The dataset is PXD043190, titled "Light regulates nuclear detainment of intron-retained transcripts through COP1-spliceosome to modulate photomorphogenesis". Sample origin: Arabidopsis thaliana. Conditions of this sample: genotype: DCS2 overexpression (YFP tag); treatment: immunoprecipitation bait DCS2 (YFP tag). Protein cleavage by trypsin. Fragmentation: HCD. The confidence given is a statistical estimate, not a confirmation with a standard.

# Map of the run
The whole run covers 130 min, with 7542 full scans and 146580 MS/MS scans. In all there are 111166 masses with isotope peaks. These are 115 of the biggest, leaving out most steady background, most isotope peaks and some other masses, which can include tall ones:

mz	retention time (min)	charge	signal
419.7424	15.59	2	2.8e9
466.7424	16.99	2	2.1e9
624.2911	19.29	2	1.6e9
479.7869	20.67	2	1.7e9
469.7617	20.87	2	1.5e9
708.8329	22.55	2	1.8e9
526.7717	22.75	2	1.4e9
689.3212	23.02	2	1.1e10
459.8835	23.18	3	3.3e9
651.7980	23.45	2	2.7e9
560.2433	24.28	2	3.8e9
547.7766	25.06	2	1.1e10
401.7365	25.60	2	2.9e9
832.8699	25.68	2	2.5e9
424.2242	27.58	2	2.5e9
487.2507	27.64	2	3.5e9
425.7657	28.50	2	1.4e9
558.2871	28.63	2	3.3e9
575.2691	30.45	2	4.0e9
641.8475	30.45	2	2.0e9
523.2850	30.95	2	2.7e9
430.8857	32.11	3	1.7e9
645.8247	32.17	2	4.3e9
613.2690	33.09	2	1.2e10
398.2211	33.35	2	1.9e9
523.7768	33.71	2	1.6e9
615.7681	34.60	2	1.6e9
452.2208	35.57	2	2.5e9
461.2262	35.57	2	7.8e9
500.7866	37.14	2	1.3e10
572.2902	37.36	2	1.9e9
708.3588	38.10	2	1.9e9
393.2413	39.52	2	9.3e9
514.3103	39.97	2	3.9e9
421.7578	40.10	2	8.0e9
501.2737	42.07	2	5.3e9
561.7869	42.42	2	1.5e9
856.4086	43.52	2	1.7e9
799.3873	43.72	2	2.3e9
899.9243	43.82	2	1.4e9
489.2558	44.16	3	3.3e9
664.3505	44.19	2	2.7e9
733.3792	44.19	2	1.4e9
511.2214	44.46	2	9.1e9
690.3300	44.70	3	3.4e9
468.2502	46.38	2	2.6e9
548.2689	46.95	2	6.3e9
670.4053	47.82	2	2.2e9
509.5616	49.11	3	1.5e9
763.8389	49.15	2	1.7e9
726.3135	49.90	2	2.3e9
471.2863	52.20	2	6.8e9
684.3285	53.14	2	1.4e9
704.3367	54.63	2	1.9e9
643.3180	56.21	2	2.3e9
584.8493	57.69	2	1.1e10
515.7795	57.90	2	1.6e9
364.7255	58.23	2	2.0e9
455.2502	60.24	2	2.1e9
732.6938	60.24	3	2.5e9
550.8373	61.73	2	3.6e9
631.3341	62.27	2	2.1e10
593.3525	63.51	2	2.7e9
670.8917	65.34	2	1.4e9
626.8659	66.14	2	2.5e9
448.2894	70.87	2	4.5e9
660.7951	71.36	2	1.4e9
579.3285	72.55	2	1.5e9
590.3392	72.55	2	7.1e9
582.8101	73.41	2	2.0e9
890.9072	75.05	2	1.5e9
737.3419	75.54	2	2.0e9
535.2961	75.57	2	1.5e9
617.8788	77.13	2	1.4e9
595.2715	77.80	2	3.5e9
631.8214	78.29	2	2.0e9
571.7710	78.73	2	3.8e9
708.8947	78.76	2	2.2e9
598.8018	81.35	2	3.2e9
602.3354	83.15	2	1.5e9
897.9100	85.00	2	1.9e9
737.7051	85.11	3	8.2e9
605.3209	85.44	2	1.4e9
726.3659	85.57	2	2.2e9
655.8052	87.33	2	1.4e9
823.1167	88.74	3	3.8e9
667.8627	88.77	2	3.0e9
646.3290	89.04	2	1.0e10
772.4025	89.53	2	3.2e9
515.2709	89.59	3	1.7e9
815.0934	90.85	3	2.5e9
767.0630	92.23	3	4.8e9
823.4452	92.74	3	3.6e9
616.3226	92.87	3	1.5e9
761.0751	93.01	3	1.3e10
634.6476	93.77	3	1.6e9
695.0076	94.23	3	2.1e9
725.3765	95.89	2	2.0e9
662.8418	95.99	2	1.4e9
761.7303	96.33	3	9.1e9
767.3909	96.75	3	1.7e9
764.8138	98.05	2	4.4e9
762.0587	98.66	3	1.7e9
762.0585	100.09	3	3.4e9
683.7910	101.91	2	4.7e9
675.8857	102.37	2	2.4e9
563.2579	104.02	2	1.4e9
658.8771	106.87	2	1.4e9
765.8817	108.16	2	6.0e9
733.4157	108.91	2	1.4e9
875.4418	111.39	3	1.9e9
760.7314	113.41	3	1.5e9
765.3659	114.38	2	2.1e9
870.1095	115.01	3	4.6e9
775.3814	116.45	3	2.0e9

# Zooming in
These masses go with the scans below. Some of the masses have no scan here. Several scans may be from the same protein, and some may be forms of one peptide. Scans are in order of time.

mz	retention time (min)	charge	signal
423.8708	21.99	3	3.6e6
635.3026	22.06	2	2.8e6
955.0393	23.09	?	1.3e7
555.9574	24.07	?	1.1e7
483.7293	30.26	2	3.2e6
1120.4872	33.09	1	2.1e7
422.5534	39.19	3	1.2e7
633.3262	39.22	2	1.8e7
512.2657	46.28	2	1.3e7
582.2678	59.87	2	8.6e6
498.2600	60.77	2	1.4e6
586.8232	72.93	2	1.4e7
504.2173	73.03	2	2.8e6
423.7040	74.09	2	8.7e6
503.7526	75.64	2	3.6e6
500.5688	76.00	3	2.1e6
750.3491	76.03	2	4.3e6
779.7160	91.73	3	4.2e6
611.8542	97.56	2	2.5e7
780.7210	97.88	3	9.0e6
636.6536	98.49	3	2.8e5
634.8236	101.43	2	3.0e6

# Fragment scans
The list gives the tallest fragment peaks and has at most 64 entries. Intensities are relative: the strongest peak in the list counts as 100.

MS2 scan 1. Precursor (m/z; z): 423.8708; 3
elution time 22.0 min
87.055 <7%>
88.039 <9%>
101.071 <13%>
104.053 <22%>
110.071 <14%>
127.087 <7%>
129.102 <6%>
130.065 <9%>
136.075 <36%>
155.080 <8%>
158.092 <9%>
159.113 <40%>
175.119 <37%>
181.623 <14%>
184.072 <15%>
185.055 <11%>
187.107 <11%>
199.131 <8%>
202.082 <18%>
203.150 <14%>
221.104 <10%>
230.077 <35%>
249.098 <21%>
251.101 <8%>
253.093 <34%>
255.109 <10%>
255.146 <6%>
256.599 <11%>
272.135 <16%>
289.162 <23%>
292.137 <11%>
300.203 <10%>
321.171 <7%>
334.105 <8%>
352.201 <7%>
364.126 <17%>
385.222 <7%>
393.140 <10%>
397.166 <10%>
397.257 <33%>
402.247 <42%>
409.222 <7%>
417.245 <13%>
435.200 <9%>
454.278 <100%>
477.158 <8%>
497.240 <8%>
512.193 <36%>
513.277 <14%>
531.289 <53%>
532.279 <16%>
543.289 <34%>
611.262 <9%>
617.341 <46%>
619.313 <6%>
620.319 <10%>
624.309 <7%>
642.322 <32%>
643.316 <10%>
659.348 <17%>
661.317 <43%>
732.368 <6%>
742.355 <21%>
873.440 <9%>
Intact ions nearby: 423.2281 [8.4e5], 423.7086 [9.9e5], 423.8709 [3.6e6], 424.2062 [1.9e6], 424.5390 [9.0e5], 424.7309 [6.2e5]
Interpreted peaks: {"y_1": 175.119, "y_2": 289.162, "y_3": 402.247, "y_4": 531.289, "y_5": 659.348, "y_7": 873.440, "b_3": 397.166, "b_4": 512.193, "b_4²⁺": 256.599, "b_5": 611.262, "y_1-NH3": 158.092, "y_2-NH3": 272.135, "y_3-NH3": 385.222, "y_4-H2O": 513.277, "y_5-NH3": 642.322, "y_5-H2O²⁺": 321.171, "y_8-NH3²⁺": 497.240, "imm(N)": 87.055, "imm(D)": 88.039, "imm(Q)": 101.071, "imm(M)": 104.053, "imm(H)": 110.071}
Interpretation: MQHDVQELNR, firm, 99%

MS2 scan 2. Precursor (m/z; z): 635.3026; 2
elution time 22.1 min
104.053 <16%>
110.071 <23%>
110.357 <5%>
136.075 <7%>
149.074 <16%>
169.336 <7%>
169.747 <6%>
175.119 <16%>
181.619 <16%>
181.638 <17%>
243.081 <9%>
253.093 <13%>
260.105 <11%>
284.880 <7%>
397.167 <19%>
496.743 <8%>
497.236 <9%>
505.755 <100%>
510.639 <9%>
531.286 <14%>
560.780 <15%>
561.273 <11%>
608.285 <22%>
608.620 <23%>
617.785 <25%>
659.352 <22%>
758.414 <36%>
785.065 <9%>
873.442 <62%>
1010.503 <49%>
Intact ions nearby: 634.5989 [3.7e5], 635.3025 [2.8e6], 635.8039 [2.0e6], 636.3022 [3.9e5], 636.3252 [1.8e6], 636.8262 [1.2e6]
The same neutral mass as scan 1, at another charge and at about the same time. Recurring here: that scan's b_3, y_1, y_4, y_5 and y_7.
Interpreted peaks: {"y_1": 175.119, "y_4": 531.286, "y_5": 659.352, "y_6": 758.414, "y_7": 873.442, "y_8": 1010.503, "y_8²⁺": 505.755, "b_2": 260.105, "b_3": 397.167, "y_8-NH3²⁺": 497.236, "y_9-H2O²⁺": 560.780, "y_9-NH3²⁺": 561.273, "b_2-NH3": 243.081, "int. HD": 253.093, "imm(M)": 104.053, "imm(H)": 110.071}
Interpretation: MQHDVQELNR, firm, 99%

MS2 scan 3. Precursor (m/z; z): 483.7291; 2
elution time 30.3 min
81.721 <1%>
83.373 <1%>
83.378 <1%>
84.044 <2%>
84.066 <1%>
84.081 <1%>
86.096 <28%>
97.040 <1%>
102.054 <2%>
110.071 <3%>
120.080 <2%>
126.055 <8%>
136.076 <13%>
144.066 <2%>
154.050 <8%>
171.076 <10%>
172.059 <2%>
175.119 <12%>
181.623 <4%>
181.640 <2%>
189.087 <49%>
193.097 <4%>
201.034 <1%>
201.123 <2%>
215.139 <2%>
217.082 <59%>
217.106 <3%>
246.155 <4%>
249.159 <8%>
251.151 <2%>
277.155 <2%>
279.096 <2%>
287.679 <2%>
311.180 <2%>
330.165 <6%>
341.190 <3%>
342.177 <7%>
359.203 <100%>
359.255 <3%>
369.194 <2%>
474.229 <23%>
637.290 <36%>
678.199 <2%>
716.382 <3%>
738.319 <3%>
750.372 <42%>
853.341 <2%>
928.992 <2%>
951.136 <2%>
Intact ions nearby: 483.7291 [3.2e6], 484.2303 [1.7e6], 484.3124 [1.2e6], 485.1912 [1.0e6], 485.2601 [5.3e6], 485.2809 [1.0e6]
Interpreted peaks: {"y_1": 175.119, "y_3": 359.203, "y_4": 474.229, "y_5": 637.290, "y_6": 750.372, "b_2": 217.082, "b_3": 330.165, "y_3-H2O": 341.190, "y_3-NH3": 342.177, "a_2": 189.087, "int. LY-CO": 249.159, "int. LY": 277.155, "int. YD": 279.096, "imm(E-H2O)": 84.044, "imm(L/I)": 86.096, "imm(E)": 102.054, "imm(Y)": 136.076}
Interpretation: SELYDPSR, firm, 99%

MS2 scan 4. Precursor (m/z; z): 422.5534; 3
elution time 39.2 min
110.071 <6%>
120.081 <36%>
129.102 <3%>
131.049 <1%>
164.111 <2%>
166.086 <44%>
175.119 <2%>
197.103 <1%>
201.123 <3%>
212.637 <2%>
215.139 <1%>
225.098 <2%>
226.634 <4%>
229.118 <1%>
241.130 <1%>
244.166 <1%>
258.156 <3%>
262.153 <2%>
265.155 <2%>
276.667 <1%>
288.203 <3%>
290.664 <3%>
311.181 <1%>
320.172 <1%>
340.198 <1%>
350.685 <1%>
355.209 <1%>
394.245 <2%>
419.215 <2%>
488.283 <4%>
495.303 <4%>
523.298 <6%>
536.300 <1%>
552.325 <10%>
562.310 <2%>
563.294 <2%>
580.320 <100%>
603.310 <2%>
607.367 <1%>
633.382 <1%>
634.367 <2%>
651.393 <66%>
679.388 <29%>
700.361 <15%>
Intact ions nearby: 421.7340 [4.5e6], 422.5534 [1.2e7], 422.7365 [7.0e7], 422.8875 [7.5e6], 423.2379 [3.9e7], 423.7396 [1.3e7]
Interpreted peaks: {"y_1": 175.119, "y_2": 288.203, "y_4": 488.283, "y_5": 603.310, "y_6": 700.361, "y_6²⁺": 350.685, "y_7²⁺": 419.215, "b_2": 229.118, "a_2": 201.123, "imm(H)": 110.071}
Interpretation: VELSHPDAELR, good, 90%

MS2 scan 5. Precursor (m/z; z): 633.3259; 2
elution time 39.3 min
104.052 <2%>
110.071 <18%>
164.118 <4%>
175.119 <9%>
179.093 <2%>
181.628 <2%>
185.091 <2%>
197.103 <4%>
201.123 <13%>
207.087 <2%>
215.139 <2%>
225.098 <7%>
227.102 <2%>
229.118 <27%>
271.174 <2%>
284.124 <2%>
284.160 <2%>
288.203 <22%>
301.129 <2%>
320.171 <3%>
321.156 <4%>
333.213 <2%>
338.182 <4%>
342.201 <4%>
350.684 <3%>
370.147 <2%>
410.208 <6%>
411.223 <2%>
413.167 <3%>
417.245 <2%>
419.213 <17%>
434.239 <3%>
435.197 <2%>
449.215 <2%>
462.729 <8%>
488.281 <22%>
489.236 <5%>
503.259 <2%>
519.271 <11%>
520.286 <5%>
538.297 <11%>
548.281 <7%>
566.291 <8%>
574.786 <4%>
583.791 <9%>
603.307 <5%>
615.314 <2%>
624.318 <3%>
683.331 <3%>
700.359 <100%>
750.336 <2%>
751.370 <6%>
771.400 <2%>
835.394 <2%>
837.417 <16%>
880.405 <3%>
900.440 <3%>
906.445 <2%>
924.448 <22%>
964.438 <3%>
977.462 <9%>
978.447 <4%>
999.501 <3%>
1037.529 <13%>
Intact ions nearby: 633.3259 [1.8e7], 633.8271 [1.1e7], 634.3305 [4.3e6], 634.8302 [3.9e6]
The same neutral mass as scan 4, in a different charge state and at about the same time. The peaks in common include that scan's b_2, y_1, y_2, y_4, y_5, y_6, y_6²⁺ and y_7²⁺.
Interpreted peaks: {"y_1": 175.119, "y_2": 288.203, "y_3": 417.245, "y_4": 488.281, "y_5": 603.307, "y_6": 700.359, "y_6²⁺": 350.684, "y_7": 837.417, "y_7²⁺": 419.213, "y_8": 924.448, "y_8²⁺": 462.729, "y_9": 1037.529, "y_9²⁺": 519.271, "y_10²⁺": 583.791, "b_2": 229.118, "b_3": 342.201, "b_5": 566.291, "b_9": 978.447, "y_2-NH3": 271.174, "y_6-NH3": 683.331, "y_7-H2O²⁺": 410.208, "y_8-H2O": 906.445, "y_10-H2O²⁺": 574.786, "b_4-H2O": 411.223, "b_5-H2O": 548.281, "a_2": 201.123, "a_5": 538.297, "prec-H2O²⁺": 624.318, "int. SH-CO": 197.103, "int. SH-H2O": 207.087, "int. SH": 225.098, "int. PDA": 284.124, "int. LSH-H2O": 320.171, "int. LSH": 338.182, "int. PDAE": 413.167, "imm(H)": 110.071}
Interpretation: VELSHPDAELR, firm, 99%

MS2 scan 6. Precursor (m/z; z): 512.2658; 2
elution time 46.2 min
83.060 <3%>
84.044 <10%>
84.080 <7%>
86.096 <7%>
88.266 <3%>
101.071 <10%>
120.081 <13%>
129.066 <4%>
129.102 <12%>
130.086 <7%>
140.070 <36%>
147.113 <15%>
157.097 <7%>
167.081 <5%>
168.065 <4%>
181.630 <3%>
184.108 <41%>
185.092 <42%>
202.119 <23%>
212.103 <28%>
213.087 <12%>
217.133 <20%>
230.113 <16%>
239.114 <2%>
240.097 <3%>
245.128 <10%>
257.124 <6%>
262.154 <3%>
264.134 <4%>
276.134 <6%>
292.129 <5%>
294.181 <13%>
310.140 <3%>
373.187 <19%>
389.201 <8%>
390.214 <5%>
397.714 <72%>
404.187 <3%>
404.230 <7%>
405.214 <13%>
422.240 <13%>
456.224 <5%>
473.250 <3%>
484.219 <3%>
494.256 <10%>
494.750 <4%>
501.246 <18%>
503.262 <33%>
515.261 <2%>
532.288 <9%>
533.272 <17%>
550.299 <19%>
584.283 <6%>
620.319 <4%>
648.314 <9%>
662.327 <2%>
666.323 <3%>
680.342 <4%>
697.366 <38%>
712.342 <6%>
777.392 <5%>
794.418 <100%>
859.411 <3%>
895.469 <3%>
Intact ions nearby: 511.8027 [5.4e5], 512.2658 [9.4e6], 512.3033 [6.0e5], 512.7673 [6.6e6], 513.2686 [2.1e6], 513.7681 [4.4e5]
Interpreted peaks: {"y_1": 147.113, "y_2": 294.181, "y_3": 422.240, "y_4": 550.299, "y_5": 697.366, "y_6": 794.418, "y_6²⁺": 397.714, "y_7": 895.469, "b_2": 230.113, "y_1-H2O": 129.102, "y_1-NH3": 130.086, "y_3-H2O": 404.230, "y_3-NH3": 405.214, "y_4-H2O": 532.288, "y_4-NH3": 533.272, "y_5-NH3": 680.342, "y_6-NH3": 777.392, "y_6-NH3²⁺": 389.201, "b_2-H2O": 212.103, "b_2-NH3": 213.087, "b_3-NH3": 310.140, "b_4-H2O": 456.224, "b_5-H2O": 584.283, "b_6-H2O": 712.342, "b_7-H2O": 859.411, "a_1": 101.071, "a_2": 202.119, "prec-H2O²⁺": 503.262, "int. PF-CO": 217.133, "int. PF": 245.128, "int. QQ": 257.124, "int. FQ": 276.134, "int. PFQ": 373.187, "int. PFQQ": 501.246, "int. PFQQF": 648.314, "imm(Q-NH3)": 84.044, "imm(K-NH3)": 84.080, "imm(F)": 120.081}
Interpretation: QTPFQQFK, firm, 99%

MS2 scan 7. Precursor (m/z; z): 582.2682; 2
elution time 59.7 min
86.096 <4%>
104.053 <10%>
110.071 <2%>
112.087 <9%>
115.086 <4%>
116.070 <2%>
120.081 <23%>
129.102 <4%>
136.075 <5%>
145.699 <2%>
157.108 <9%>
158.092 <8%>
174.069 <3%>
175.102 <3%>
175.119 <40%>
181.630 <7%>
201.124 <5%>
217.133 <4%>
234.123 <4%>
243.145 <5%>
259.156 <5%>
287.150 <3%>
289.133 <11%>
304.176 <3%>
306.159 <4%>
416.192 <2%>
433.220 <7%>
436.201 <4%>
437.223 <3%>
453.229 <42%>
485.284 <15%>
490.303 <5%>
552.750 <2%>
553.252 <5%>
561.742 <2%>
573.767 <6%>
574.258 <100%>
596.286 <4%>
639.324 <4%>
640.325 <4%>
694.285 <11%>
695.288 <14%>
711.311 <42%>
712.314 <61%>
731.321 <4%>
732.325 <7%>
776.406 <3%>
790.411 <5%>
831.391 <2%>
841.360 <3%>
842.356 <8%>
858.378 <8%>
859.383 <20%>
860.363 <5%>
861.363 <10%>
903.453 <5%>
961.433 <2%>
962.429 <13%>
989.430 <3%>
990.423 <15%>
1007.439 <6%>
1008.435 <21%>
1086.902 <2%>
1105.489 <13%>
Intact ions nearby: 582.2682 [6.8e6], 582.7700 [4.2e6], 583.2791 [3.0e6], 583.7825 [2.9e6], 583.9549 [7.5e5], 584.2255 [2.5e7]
Interpreted peaks: {"y_1": 175.119, "y_2": 306.159, "y_3": 453.229, "y_5": 731.321, "y_6": 860.363, "y_7": 1007.439, "b_2": 304.176, "b_3": 433.220, "b_4": 596.286, "b_5": 711.311, "b_6": 858.378, "b_7": 989.430, "y_1-H2O": 157.108, "y_1-NH3": 158.092, "y_2-NH3": 289.133, "y_3-NH3": 436.201, "y_6-H2O": 842.356, "b_2-NH3": 287.150, "b_3-NH3": 416.192, "b_5-NH3": 694.285, "b_6-NH3": 841.360, "prec-NH3²⁺": 573.767, "imm(M)": 104.053, "imm(R-NH3)": 112.087, "imm(F)": 120.081, "imm(Y)": 136.075}
Interpretation: RFEYDFMR, firm, 99%

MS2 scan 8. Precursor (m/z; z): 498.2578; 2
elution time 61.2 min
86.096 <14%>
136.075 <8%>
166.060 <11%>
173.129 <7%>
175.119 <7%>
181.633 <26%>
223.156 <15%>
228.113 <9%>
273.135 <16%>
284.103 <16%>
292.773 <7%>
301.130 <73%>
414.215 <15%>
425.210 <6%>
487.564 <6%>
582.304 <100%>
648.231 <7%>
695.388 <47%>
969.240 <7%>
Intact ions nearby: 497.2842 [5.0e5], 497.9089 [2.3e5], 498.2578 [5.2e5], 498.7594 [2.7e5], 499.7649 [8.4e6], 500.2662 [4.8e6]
Interpreted peaks: {"y_1": 175.119, "y_4": 582.304, "y_5": 695.388, "b_2": 301.130, "b_3": 414.215, "a_2": 273.135, "imm(L/I)": 86.096, "imm(Y)": 136.075}
Interpretation: YHIPYFR, good, 90%

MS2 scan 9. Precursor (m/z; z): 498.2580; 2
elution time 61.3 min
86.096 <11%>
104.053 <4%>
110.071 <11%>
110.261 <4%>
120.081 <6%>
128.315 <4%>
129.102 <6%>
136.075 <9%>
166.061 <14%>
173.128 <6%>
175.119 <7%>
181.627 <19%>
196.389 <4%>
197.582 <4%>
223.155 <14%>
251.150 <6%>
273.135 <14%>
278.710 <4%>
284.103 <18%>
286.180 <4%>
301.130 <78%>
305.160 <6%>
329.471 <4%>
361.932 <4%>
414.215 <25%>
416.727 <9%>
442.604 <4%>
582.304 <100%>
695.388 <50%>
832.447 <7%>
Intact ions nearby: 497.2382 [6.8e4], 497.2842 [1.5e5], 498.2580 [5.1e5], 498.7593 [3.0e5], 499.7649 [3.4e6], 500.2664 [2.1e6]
The same precursor as scan 8 and at about the same time. The peaks in common include scan 8's b_2, b_3, y_1, y_4 and y_5.
Interpreted peaks: {"y_1": 175.119, "y_4": 582.304, "y_5": 695.388, "y_6": 832.447, "y_6²⁺": 416.727, "b_2": 301.130, "b_3": 414.215, "y_2-NH3": 305.160, "a_2": 273.135, "int. HI-CO": 223.155, "int. HI": 251.150, "imm(L/I)": 86.096, "imm(H)": 110.071, "imm(F)": 120.081, "imm(Y)": 136.075}
Interpretation: YHIPYFR, good, 95%

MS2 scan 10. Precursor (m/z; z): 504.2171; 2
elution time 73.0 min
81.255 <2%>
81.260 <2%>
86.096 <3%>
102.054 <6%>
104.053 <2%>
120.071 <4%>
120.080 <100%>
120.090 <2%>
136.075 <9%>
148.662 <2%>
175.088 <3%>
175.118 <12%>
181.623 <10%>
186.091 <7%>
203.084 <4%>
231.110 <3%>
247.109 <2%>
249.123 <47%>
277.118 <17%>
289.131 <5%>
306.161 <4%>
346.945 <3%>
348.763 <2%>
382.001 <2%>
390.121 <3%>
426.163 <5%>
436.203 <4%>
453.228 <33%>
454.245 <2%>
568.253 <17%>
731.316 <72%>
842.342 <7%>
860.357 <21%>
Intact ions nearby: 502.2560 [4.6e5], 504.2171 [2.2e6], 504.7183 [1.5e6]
Against scan 7, this peptide measures about 156.10 Da lighter. Shared peaks include that scan's y_1, y_2, y_3, y_5 and y_6. Shifted by that mass: scan 7's b_3 to 277.118 (b_2 here).
Interpreted peaks: {"y_1": 175.118, "y_2": 306.161, "y_3": 453.228, "y_4": 568.253, "y_5": 731.316, "y_6": 860.357, "b_2": 277.118, "y_2-NH3": 289.131, "y_3-NH3": 436.203, "y_6-H2O": 842.342, "a_2": 249.123, "int. YDF": 426.163, "imm(E)": 102.054, "imm(M)": 104.053, "imm(F)": 120.080, "imm(Y)": 136.075}
Interpretation: FEYDFMR, firm, 99%

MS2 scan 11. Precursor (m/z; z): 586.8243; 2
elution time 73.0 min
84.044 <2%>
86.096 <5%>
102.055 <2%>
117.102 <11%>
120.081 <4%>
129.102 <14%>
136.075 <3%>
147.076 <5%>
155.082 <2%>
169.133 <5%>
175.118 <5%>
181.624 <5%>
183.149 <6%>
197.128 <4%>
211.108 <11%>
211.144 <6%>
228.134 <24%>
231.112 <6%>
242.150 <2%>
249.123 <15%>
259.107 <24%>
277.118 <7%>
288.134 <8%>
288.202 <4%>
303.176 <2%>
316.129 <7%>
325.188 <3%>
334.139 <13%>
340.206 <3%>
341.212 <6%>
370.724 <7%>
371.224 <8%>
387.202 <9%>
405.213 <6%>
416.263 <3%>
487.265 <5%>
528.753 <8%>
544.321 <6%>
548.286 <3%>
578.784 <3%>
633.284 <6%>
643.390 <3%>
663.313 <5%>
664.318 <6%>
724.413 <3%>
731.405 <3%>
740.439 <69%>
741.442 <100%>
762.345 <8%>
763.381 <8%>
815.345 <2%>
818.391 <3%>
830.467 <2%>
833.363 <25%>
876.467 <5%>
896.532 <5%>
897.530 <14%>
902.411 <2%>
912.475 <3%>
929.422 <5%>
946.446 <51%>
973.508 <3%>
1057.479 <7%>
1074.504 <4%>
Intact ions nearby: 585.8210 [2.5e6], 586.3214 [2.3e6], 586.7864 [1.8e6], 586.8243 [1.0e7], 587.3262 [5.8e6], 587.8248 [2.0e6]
Interpreted peaks: {"y_1": 175.118, "y_2": 303.176, "y_3": 416.263, "y_4": 544.321, "y_5": 643.390, "y_6": 740.439, "y_6²⁺": 370.724, "y_8": 896.532, "b_2": 277.118, "b_3": 334.139, "b_2-H2O": 259.107, "b_3-H2O": 316.129, "a_1": 102.055, "a_2": 249.123, "int. PVQ": 325.188, "imm(E-H2O)": 84.044, "imm(L/I)": 86.096, "imm(F)": 120.081}
Interpretation: EFGVPVQLQR, firm, 99%

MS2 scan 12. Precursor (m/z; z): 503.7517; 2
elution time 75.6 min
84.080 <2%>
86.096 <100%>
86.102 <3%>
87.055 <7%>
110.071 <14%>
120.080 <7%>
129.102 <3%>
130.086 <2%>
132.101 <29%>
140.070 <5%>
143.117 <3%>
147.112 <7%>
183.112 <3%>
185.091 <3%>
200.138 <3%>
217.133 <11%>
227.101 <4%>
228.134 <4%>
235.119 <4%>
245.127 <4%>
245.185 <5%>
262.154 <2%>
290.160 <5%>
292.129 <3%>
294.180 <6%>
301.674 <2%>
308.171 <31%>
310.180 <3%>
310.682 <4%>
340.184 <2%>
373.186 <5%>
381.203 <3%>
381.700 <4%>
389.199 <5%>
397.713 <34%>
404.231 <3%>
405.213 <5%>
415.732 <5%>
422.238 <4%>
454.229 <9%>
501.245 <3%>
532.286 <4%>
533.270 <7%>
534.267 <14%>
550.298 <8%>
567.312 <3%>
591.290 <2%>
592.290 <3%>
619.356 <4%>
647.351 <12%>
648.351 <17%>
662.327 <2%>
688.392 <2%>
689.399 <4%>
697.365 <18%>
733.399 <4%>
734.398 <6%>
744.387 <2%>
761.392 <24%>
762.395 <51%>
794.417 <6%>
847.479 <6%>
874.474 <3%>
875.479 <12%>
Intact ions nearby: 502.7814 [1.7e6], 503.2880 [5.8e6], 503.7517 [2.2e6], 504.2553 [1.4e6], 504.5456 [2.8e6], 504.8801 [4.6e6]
Against scan 6, the neutral mass is about 17.03 Da lighter. Shared peaks include that scan's y_1, y_2, y_3, y_4, y_5, y_6 and y_6²⁺.
Interpreted peaks: {"y_1": 147.112, "y_2": 294.180, "y_3": 422.238, "y_4": 550.298, "y_5": 697.365, "y_6": 794.417, "y_6²⁺": 397.713, "y_1-H2O": 129.102, "y_1-NH3": 130.086, "y_3-H2O": 404.231, "y_3-NH3": 405.213, "y_4-H2O": 532.286, "y_4-NH3": 533.270, "y_6-NH3²⁺": 389.199, "b_3-H2O": 292.129, "a_2": 185.091, "int. PFQ": 373.186, "int. PFQQ": 501.245, "imm(K-NH3)": 84.080, "imm(F)": 120.080}
Interpretation: (-17.03)-QTPFQQFK, firm, 99%

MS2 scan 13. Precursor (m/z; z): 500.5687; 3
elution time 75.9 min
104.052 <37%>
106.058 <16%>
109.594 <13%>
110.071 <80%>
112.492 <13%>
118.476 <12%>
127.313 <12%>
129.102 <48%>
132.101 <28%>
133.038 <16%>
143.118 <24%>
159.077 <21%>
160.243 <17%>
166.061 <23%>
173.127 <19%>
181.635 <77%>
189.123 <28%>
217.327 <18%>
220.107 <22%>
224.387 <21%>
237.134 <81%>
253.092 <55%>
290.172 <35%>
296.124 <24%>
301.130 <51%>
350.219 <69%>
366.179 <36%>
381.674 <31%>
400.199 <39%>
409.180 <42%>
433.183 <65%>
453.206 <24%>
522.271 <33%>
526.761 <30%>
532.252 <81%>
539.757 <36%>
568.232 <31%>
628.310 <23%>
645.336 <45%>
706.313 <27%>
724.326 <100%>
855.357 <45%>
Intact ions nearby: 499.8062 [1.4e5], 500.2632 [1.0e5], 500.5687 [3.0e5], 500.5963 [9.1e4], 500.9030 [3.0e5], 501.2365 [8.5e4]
Interpreted peaks: {"y_2": 296.124, "y_3": 433.183, "y_4": 532.252, "y_5": 645.336, "b_4": 409.180, "b_5": 522.271, "b_7": 724.326, "y_5-NH3": 628.310, "b_7-H2O": 706.313, "a_2": 129.102, "int. VH": 237.134, "int. DH": 253.092, "int. HY": 301.130, "int. LVH": 350.219, "int. DHL": 366.179, "int. VHY": 400.199, "int. DHLS": 453.206, "imm(M)": 104.052, "imm(H)": 110.071}
Interpretation: GVDHLSDMLVHYN, firm, 99%

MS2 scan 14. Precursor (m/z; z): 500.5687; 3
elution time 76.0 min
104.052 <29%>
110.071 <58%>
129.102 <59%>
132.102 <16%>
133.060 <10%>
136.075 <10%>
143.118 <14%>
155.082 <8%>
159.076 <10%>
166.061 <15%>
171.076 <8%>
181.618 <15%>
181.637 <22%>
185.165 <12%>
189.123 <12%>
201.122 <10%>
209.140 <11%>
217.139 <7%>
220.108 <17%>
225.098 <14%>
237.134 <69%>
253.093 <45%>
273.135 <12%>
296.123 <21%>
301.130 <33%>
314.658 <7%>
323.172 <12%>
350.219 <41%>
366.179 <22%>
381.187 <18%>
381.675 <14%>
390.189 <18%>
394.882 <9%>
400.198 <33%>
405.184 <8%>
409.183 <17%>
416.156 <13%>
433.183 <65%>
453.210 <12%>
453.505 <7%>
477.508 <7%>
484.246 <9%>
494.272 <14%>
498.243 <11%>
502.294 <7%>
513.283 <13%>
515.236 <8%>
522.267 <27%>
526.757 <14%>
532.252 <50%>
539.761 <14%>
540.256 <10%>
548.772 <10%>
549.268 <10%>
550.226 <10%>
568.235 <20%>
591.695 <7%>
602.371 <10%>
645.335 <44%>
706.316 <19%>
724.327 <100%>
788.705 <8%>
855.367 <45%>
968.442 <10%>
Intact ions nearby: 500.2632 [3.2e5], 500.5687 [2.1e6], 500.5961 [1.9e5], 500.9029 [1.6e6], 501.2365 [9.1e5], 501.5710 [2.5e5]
The same precursor as scan 13 and at about the same time. The peaks in common include scan 13's b_4, b_5, b_7, y_2, y_3, y_4 and y_5.
Interpreted peaks: {"y_1": 133.060, "y_2": 296.123, "y_3": 433.183, "y_4": 532.252, "y_5": 645.335, "y_5²⁺": 323.172, "b_4": 409.183, "b_5": 522.267, "b_7": 724.327, "b_8": 855.367, "y_3-NH3": 416.156, "y_5-NH3²⁺": 314.658, "b_7-H2O": 706.316, "a_2": 129.102, "a_4": 381.187, "a_5": 494.272, "int. LS": 201.122, "int. VH-CO": 209.140, "int. DH-CO": 225.098, "int. VH": 237.134, "int. DH": 253.093, "int. HY-CO": 273.135, "int. HY": 301.130, "int. LVH": 350.219, "int. DHL": 366.179, "int. VHY": 400.198, "int. DHLS": 453.210, "int. LVHY": 513.283, "imm(M)": 104.052, "imm(H)": 110.071, "imm(Y)": 136.075}
Interpretation: GVDHLSDMLVHYN, firm, 99%

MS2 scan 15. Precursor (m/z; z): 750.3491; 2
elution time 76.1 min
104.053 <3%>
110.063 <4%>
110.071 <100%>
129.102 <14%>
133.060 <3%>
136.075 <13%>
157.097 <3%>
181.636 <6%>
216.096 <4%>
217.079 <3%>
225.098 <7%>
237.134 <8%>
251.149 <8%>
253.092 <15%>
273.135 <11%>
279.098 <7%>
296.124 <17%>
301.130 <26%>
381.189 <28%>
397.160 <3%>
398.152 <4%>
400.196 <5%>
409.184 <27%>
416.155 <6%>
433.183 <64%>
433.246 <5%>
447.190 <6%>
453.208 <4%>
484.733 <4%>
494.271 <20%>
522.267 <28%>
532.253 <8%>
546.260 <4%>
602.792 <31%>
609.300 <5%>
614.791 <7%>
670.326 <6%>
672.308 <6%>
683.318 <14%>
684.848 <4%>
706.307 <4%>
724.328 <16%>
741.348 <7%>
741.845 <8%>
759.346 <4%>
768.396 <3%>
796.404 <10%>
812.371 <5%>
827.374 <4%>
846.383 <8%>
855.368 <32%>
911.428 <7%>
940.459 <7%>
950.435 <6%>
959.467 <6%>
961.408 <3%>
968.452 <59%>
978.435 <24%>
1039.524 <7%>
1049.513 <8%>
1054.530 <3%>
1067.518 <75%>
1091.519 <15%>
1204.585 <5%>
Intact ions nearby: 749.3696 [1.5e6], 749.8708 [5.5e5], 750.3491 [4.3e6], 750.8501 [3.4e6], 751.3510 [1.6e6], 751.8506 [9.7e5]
The same neutral mass as scan 13, in a different charge state and at about the same time. Recurring here: that scan's b_4, b_5, b_7, y_2, y_3 and y_4.
Interpreted peaks: {"y_1": 133.060, "y_2": 296.124, "y_3": 433.183, "y_4": 532.253, "y_8": 978.435, "y_9": 1091.519, "y_9²⁺": 546.260, "y_10²⁺": 614.791, "y_11²⁺": 672.308, "b_2": 157.097, "b_4": 409.184, "b_5": 522.267, "b_6": 609.300, "b_7": 724.328, "b_8": 855.368, "b_9": 968.452, "b_9²⁺": 484.733, "b_10": 1067.518, "b_11": 1204.585, "b_11²⁺": 602.792, "y_2-NH3": 279.098, "y_3-NH3": 416.155, "y_6-NH3": 759.346, "y_8-NH3": 961.408, "b_9-H2O": 950.435, "b_10-H2O": 1049.513, "a_2": 129.102, "a_4": 381.189, "a_5": 494.271, "a_8": 827.374, "a_9": 940.459, "a_10": 1039.524, "prec-H2O²⁺": 741.348, "prec-NH3²⁺": 741.845, "int. DH-CO": 225.098, "int. VH": 237.134, "int. HL": 251.149, "int. DH": 253.092, "int. HY-CO": 273.135, "int. HY": 301.130, "int. VHY": 400.196, "int. LSDM": 447.190, "int. DHLS": 453.208, "imm(M)": 104.053, "imm(H)": 110.071, "imm(Y)": 136.075}
Interpretation: GVDHLSDMLVHYN, firm, 99%

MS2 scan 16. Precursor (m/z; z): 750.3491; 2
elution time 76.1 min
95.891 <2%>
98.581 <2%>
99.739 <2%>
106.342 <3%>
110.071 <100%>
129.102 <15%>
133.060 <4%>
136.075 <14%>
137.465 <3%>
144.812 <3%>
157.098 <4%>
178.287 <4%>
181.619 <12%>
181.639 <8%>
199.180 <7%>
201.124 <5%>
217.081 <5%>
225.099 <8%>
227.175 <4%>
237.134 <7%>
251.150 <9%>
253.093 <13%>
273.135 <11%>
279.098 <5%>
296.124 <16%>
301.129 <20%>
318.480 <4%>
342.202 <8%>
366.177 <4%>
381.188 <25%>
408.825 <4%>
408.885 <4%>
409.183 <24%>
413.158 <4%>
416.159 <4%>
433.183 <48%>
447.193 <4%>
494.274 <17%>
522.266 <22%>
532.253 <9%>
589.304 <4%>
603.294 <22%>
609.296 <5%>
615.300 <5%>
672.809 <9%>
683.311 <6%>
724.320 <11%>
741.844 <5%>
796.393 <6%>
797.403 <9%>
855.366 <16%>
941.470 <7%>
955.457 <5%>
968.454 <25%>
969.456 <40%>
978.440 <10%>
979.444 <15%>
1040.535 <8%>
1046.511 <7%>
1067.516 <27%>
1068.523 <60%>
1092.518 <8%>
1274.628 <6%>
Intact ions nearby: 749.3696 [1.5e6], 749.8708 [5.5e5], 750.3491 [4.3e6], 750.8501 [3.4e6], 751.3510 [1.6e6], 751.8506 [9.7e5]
The same precursor as scan 15 and at about the same time. The peaks in common include scan 15's b_8, b_9, b_10, y_1, y_2, y_3, y_4 and y_8.
Interpreted peaks: {"y_1": 133.060, "y_2": 296.124, "y_3": 433.183, "y_4": 532.253, "y_8": 978.440, "b_2": 157.098, "b_4": 409.183, "b_5": 522.266, "b_6": 609.296, "b_7": 724.320, "b_8": 855.366, "b_9": 968.454, "b_10": 1067.516, "y_2-NH3": 279.098, "y_3-NH3": 416.159, "a_2": 129.102, "a_4": 381.188, "a_5": 494.274, "prec-NH3²⁺": 741.844, "int. LS": 201.124, "int. DH-CO": 225.099, "int. VH": 237.134, "int. HL": 251.150, "int. DH": 253.093, "int. HY-CO": 273.135, "int. HY": 301.129, "int. DHL": 366.177, "int. LSDM": 447.193, "imm(H)": 110.071, "imm(Y)": 136.075}
Interpretation: GVDHLSDMLVHYN, firm, 99%

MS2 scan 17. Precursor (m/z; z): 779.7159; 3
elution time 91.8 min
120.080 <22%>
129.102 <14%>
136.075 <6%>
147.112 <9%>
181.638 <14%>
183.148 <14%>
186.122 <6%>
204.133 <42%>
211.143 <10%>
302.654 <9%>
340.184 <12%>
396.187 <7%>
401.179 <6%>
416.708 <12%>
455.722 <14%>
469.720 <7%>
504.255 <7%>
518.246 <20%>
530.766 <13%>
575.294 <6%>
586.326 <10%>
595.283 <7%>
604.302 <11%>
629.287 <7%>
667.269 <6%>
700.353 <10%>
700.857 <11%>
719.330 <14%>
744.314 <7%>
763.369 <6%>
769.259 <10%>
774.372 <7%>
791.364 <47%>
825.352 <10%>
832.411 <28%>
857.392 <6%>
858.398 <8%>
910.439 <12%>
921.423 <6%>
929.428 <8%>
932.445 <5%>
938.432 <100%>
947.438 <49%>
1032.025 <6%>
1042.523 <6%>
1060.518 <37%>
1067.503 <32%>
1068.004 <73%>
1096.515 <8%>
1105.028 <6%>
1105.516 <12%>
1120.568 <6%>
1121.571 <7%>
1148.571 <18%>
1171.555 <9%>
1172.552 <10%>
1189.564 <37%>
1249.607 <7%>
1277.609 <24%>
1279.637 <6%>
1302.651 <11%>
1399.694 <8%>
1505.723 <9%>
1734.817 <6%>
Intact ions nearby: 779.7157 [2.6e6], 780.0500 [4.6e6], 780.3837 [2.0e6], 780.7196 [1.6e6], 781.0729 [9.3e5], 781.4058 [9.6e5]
Interpreted peaks: {"y_1": 147.112, "y_2": 204.133, "y_5": 604.302, "y_5²⁺": 302.654, "y_6": 719.330, "y_7": 832.411, "y_7²⁺": 416.708, "y_8": 947.438, "y_9": 1060.518, "y_9²⁺": 530.766, "y_10": 1189.564, "y_10²⁺": 595.283, "y_11": 1302.651, "y_12": 1399.694, "y_12²⁺": 700.353, "b_6": 791.364, "b_6²⁺": 396.187, "b_7": 938.432, "b_7²⁺": 469.720, "b_8²⁺": 518.246, "b_9": 1148.571, "b_10": 1277.609, "b_12": 1505.723, "b_17²⁺": 1067.503, "y_1-H2O": 129.102, "y_2-H2O": 186.122, "y_8-H2O": 929.428, "y_10-H2O": 1171.555, "a_6": 763.369, "a_7": 910.439, "a_9": 1120.568, "a_10": 1249.607, "int. PL-CO": 183.148, "int. PL": 211.143, "int. PLE": 340.184, "int. DRE": 401.179, "imm(F)": 120.080, "imm(Y)": 136.075, "y_12²⁺ iso1": 700.857, "b_17²⁺ iso1": 1068.004, "a_9 iso1": 1121.571, "y_10-H2O iso1": 1172.552}
Interpretation: INDRYEFPLELDLDREDGK, firm, 99%

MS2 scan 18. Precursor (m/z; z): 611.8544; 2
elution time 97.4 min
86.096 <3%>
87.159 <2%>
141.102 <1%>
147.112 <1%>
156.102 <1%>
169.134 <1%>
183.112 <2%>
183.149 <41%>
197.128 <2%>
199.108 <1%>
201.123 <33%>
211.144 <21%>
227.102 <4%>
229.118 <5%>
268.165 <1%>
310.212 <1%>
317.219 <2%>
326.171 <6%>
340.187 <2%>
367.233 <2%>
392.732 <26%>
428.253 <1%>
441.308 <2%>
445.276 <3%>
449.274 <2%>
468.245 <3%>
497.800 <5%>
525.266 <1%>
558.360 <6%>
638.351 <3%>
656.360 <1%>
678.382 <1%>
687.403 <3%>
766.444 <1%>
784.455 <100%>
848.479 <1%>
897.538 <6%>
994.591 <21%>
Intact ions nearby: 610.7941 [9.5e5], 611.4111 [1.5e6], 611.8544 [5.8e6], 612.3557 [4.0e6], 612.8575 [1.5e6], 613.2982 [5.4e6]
Interpreted peaks: {"y_1": 147.112, "y_3": 317.219, "y_4": 445.276, "y_5": 558.360, "y_6": 687.403, "y_7": 784.455, "y_7²⁺": 392.732, "y_8": 897.538, "y_8²⁺": 449.274, "y_9": 994.591, "y_9²⁺": 497.800, "b_2": 229.118, "b_3": 326.171, "y_4-NH3": 428.253, "y_7-H2O": 766.444, "a_2": 201.123, "int. IP-CO": 183.149, "int. PE-CO": 199.108, "int. IP": 211.144, "int. PE": 227.102, "int. LPE": 340.187, "int. PELQ": 468.245, "int. PELQG": 525.266, "int. PELQGL": 638.351, "int. PLPELQ": 678.382, "imm(L/I)": 86.096}
Interpretation: DIPLPELQGLK, firm, 99%

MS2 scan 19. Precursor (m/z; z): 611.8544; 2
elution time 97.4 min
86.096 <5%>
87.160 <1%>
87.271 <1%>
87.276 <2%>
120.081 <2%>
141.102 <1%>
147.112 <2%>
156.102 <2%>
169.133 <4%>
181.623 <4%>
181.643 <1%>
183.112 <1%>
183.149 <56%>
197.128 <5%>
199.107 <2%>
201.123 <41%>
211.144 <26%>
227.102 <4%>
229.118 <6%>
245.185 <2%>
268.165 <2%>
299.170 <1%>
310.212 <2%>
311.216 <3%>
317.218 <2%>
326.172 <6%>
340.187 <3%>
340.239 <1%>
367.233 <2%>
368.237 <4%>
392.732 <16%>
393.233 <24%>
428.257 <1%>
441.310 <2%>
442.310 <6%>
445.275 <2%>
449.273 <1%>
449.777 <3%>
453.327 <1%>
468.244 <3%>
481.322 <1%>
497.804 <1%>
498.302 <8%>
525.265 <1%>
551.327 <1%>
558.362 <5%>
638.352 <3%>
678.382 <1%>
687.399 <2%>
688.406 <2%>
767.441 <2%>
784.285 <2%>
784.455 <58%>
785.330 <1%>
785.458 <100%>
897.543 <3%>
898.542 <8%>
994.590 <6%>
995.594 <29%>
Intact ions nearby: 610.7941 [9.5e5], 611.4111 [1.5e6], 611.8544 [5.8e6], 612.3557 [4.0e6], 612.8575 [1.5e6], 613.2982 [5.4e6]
Same precursor as scan 18 and at about the same time. Shared peaks include that scan's y_5, y_6, y_7, y_7²⁺, y_8, y_8²⁺, y_9 and y_9²⁺.
Interpreted peaks: {"y_1": 147.112, "y_3": 317.218, "y_4": 445.275, "y_5": 558.362, "y_6": 687.399, "y_7": 784.455, "y_7²⁺": 392.732, "y_8": 897.543, "y_8²⁺": 449.273, "y_9": 994.590, "y_9²⁺": 497.804, "b_2": 229.118, "b_3": 326.172, "a_2": 201.123, "int. LQG": 299.170, "int. LPE": 340.187, "int. PELQ": 468.244, "int. PELQG": 525.265, "int. PELQGL": 638.352, "int. PLPELQ": 678.382, "imm(L/I)": 86.096}
Interpretation: DIPLPELQGLK, firm, 99%

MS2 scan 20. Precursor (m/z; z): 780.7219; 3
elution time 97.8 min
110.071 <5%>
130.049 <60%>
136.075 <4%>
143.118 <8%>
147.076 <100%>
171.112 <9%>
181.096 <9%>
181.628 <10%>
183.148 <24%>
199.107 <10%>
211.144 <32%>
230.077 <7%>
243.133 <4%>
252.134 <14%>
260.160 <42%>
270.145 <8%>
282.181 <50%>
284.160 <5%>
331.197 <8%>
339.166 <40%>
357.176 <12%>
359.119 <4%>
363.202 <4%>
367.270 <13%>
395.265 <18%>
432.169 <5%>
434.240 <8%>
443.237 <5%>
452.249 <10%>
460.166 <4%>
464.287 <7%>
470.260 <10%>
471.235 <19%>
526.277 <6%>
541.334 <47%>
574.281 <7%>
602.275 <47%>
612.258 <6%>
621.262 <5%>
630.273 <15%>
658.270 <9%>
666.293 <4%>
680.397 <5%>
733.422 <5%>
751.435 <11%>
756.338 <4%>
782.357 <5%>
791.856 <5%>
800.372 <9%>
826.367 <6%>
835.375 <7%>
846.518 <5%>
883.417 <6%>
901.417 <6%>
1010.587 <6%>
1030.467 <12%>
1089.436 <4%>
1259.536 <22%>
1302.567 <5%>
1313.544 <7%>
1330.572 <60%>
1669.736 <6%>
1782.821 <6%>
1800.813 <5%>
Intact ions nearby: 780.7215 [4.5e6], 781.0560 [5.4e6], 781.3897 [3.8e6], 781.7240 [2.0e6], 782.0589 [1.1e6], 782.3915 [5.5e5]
Interpreted peaks: {"y_1": 147.076, "y_2": 260.160, "y_3": 331.197, "y_5": 541.334, "y_10": 1010.587, "b_2": 171.112, "b_4": 471.235, "b_5": 602.275, "b_7": 800.372, "b_8": 901.417, "b_9": 1030.467, "b_11": 1259.536, "b_11²⁺": 630.273, "b_12": 1330.572, "y_1-NH3": 130.049, "y_2-NH3": 243.133, "b_7-H2O": 782.357, "b_8-H2O": 883.417, "b_11-H2O²⁺": 621.262, "b_12-NH3": 1313.544, "a_2": 143.118, "a_4": 443.237, "a_5": 574.281, "int. PT-H2O": 181.096, "int. IP-CO": 183.148, "int. PT": 199.107, "int. IP": 211.144, "int. ND": 230.077, "int. APT-H2O": 252.134, "int. APT": 270.145, "int. PLA": 282.181, "int. PTAS": 357.176, "int. END": 359.119, "int. IPLA": 395.265, "int. YHM": 432.169, "int. TEND": 460.166, "int. PTASI": 470.260, "int. PTTEND": 658.270, "imm(H)": 110.071, "imm(Y)": 136.075}
Interpretation: AVYHMPTTENDAPTASIPLALQ, firm, 99%

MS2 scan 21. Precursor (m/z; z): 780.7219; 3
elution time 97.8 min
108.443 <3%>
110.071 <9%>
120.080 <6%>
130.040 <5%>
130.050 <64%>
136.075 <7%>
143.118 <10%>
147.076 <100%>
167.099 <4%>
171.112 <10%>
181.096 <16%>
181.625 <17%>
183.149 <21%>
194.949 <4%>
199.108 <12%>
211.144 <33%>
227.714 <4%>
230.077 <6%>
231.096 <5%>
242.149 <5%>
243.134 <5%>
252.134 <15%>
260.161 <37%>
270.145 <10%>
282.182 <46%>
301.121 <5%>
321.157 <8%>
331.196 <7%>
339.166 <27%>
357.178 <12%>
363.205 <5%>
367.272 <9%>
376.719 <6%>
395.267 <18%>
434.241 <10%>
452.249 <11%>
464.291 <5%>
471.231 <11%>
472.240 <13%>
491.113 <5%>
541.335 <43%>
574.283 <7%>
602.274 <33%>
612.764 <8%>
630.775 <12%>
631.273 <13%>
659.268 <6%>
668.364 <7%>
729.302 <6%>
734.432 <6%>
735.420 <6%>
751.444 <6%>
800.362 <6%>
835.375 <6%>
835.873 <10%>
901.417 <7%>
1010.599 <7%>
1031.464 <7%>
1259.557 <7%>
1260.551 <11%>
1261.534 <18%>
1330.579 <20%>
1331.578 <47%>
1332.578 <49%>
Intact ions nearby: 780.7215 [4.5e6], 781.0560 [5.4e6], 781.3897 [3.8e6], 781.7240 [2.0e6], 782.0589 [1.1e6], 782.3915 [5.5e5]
The same precursor as scan 20 and at about the same time. The peaks in common include that scan's b_8, b_11, b_12, y_1, y_2, y_3, y_5 and y_10.
Interpreted peaks: {"y_1": 147.076, "y_2": 260.161, "y_3": 331.196, "y_5": 541.335, "y_10": 1010.599, "b_2": 171.112, "b_4": 471.231, "b_5": 602.274, "b_7": 800.362, "b_8": 901.417, "b_11": 1259.557, "b_12": 1330.579, "y_1-NH3": 130.050, "y_2-H2O": 242.149, "y_2-NH3": 243.134, "b_16-NH3²⁺": 835.375, "a_2": 143.118, "a_5": 574.283, "int. PT-H2O": 181.096, "int. IP-CO": 183.149, "int. PT": 199.108, "int. IP": 211.144, "int. ND": 230.077, "int. TE": 231.096, "int. APT-H2O": 252.134, "int. APT": 270.145, "int. PLA": 282.182, "int. PTAS": 357.178, "int. IPLA": 395.267, "imm(H)": 110.071, "imm(Y)": 136.075, "b_16-NH3²⁺ iso1": 835.873}
Interpretation: AVYHMPTTENDAPTASIPLALQ, firm, 99%

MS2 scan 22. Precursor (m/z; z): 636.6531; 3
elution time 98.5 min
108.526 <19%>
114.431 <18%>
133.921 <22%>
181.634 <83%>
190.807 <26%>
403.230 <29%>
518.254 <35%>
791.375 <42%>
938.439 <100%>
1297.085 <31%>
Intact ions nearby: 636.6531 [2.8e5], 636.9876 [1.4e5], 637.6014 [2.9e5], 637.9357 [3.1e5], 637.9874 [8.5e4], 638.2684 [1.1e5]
Relative to scan 17, the neutral mass is about 429.19 Da lighter. Shared peaks include that scan's b_6 and b_7. Moved by the same mass: scan 17's y_7 to 403.230 (y_3 here), y_8 to 518.254 (y_4 here).
Interpreted peaks: {"y_3": 403.230, "y_4": 518.254, "b_6": 791.375, "b_7": 938.439}
Interpretation: INDRYEFPLELDLDR, good, 90%

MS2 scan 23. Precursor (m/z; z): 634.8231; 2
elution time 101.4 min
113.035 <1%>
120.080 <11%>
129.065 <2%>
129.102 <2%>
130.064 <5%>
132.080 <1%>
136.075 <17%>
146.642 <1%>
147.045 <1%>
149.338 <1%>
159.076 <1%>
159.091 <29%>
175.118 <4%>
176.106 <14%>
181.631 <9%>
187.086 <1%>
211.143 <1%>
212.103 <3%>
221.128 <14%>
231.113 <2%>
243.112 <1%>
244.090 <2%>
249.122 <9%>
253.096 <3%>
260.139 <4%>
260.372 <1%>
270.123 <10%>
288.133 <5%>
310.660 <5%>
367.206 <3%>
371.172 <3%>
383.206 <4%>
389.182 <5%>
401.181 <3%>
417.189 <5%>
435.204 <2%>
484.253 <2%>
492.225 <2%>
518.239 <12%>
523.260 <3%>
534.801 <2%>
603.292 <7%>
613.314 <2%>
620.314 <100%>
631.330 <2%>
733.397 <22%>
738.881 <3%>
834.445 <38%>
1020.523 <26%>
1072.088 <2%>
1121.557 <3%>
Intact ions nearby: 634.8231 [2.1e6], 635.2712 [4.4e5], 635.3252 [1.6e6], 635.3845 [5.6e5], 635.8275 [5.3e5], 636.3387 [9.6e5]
Interpreted peaks: {"y_1": 175.118, "y_4": 523.260, "y_5": 620.314, "y_5²⁺": 310.660, "y_6": 733.397, "y_6²⁺": 367.206, "y_7": 834.445, "y_8": 1020.523, "b_2": 249.122, "b_3": 435.204, "y_5-NH3": 603.292, "b_2-H2O": 231.113, "b_3-H2O": 417.189, "b_4-H2O": 518.239, "a_2": 221.128, "int. IP": 211.143, "int. PN": 212.103, "int. TW-CO": 260.139, "int. TW-H2O": 270.123, "int. TW": 288.133, "int. TWT-H2O": 371.172, "int. TWT": 389.182, "imm(F)": 120.080, "imm(W)": 159.091}
Interpretation: FTWTIPNFSR, firm, 99%

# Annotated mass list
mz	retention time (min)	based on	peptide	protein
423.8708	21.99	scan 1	MQHDVQELNR	UBP12 (or a close relative)
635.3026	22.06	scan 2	MQHDVQELNR	UBP12 (or a close relative)
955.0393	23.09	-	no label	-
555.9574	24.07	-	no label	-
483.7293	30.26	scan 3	SELYDPSR	UBP12
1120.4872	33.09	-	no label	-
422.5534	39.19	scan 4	VELSHPDAELR	UBP12
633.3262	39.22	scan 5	VELSHPDAELR	UBP12
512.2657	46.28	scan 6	QTPFQQFK	UBP12 (or a close relative)
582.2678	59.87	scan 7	RFEYDFMR	UBP12 (or a close relative)
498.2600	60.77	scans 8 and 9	YHIPYFR	UBP12 (or a close relative)
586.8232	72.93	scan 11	EFGVPVQLQR	UBP12 (or a close relative)
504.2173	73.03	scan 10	FEYDFMR	UBP12 (or a close relative)
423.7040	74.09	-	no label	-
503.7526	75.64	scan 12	(-17.03)-QTPFQQFK	UBP12 (or a close relative)
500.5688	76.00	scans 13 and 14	GVDHLSDMLVHYN	UBP12 (or a close relative)
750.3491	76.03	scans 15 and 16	GVDHLSDMLVHYN	UBP12 (or a close relative)
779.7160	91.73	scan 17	INDRYEFPLELDLDREDGK	UBP12
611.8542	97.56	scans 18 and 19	DIPLPELQGLK	UBP12 (or a close relative)
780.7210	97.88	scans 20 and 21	AVYHMPTTENDAPTASIPLALQ	UBP12 (or a close relative)
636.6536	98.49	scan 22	INDRYEFPLELDLDR	UBP12
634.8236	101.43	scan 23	FTWTIPNFSR	UBP12

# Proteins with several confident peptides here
- Scans 1, 2, 3, 4, 5, 6, 7, 8, 9, 10, 11, 12, 13, 14, 15, 16, 17, 18, 19, 20, 21, 22 and 23: 14 peptides of Ubiquitin C-terminal hydrolase 12 (UBP12, Q9FPT1). These scans cover residues 57-66, 158-165, 218-224, 226-247, 278-287, 394-401, 407-425, 604-611, 617-626, 867-879, 891-901 and 939-949 of its 1116 residues. 9 of the peptides could also come from a close relative.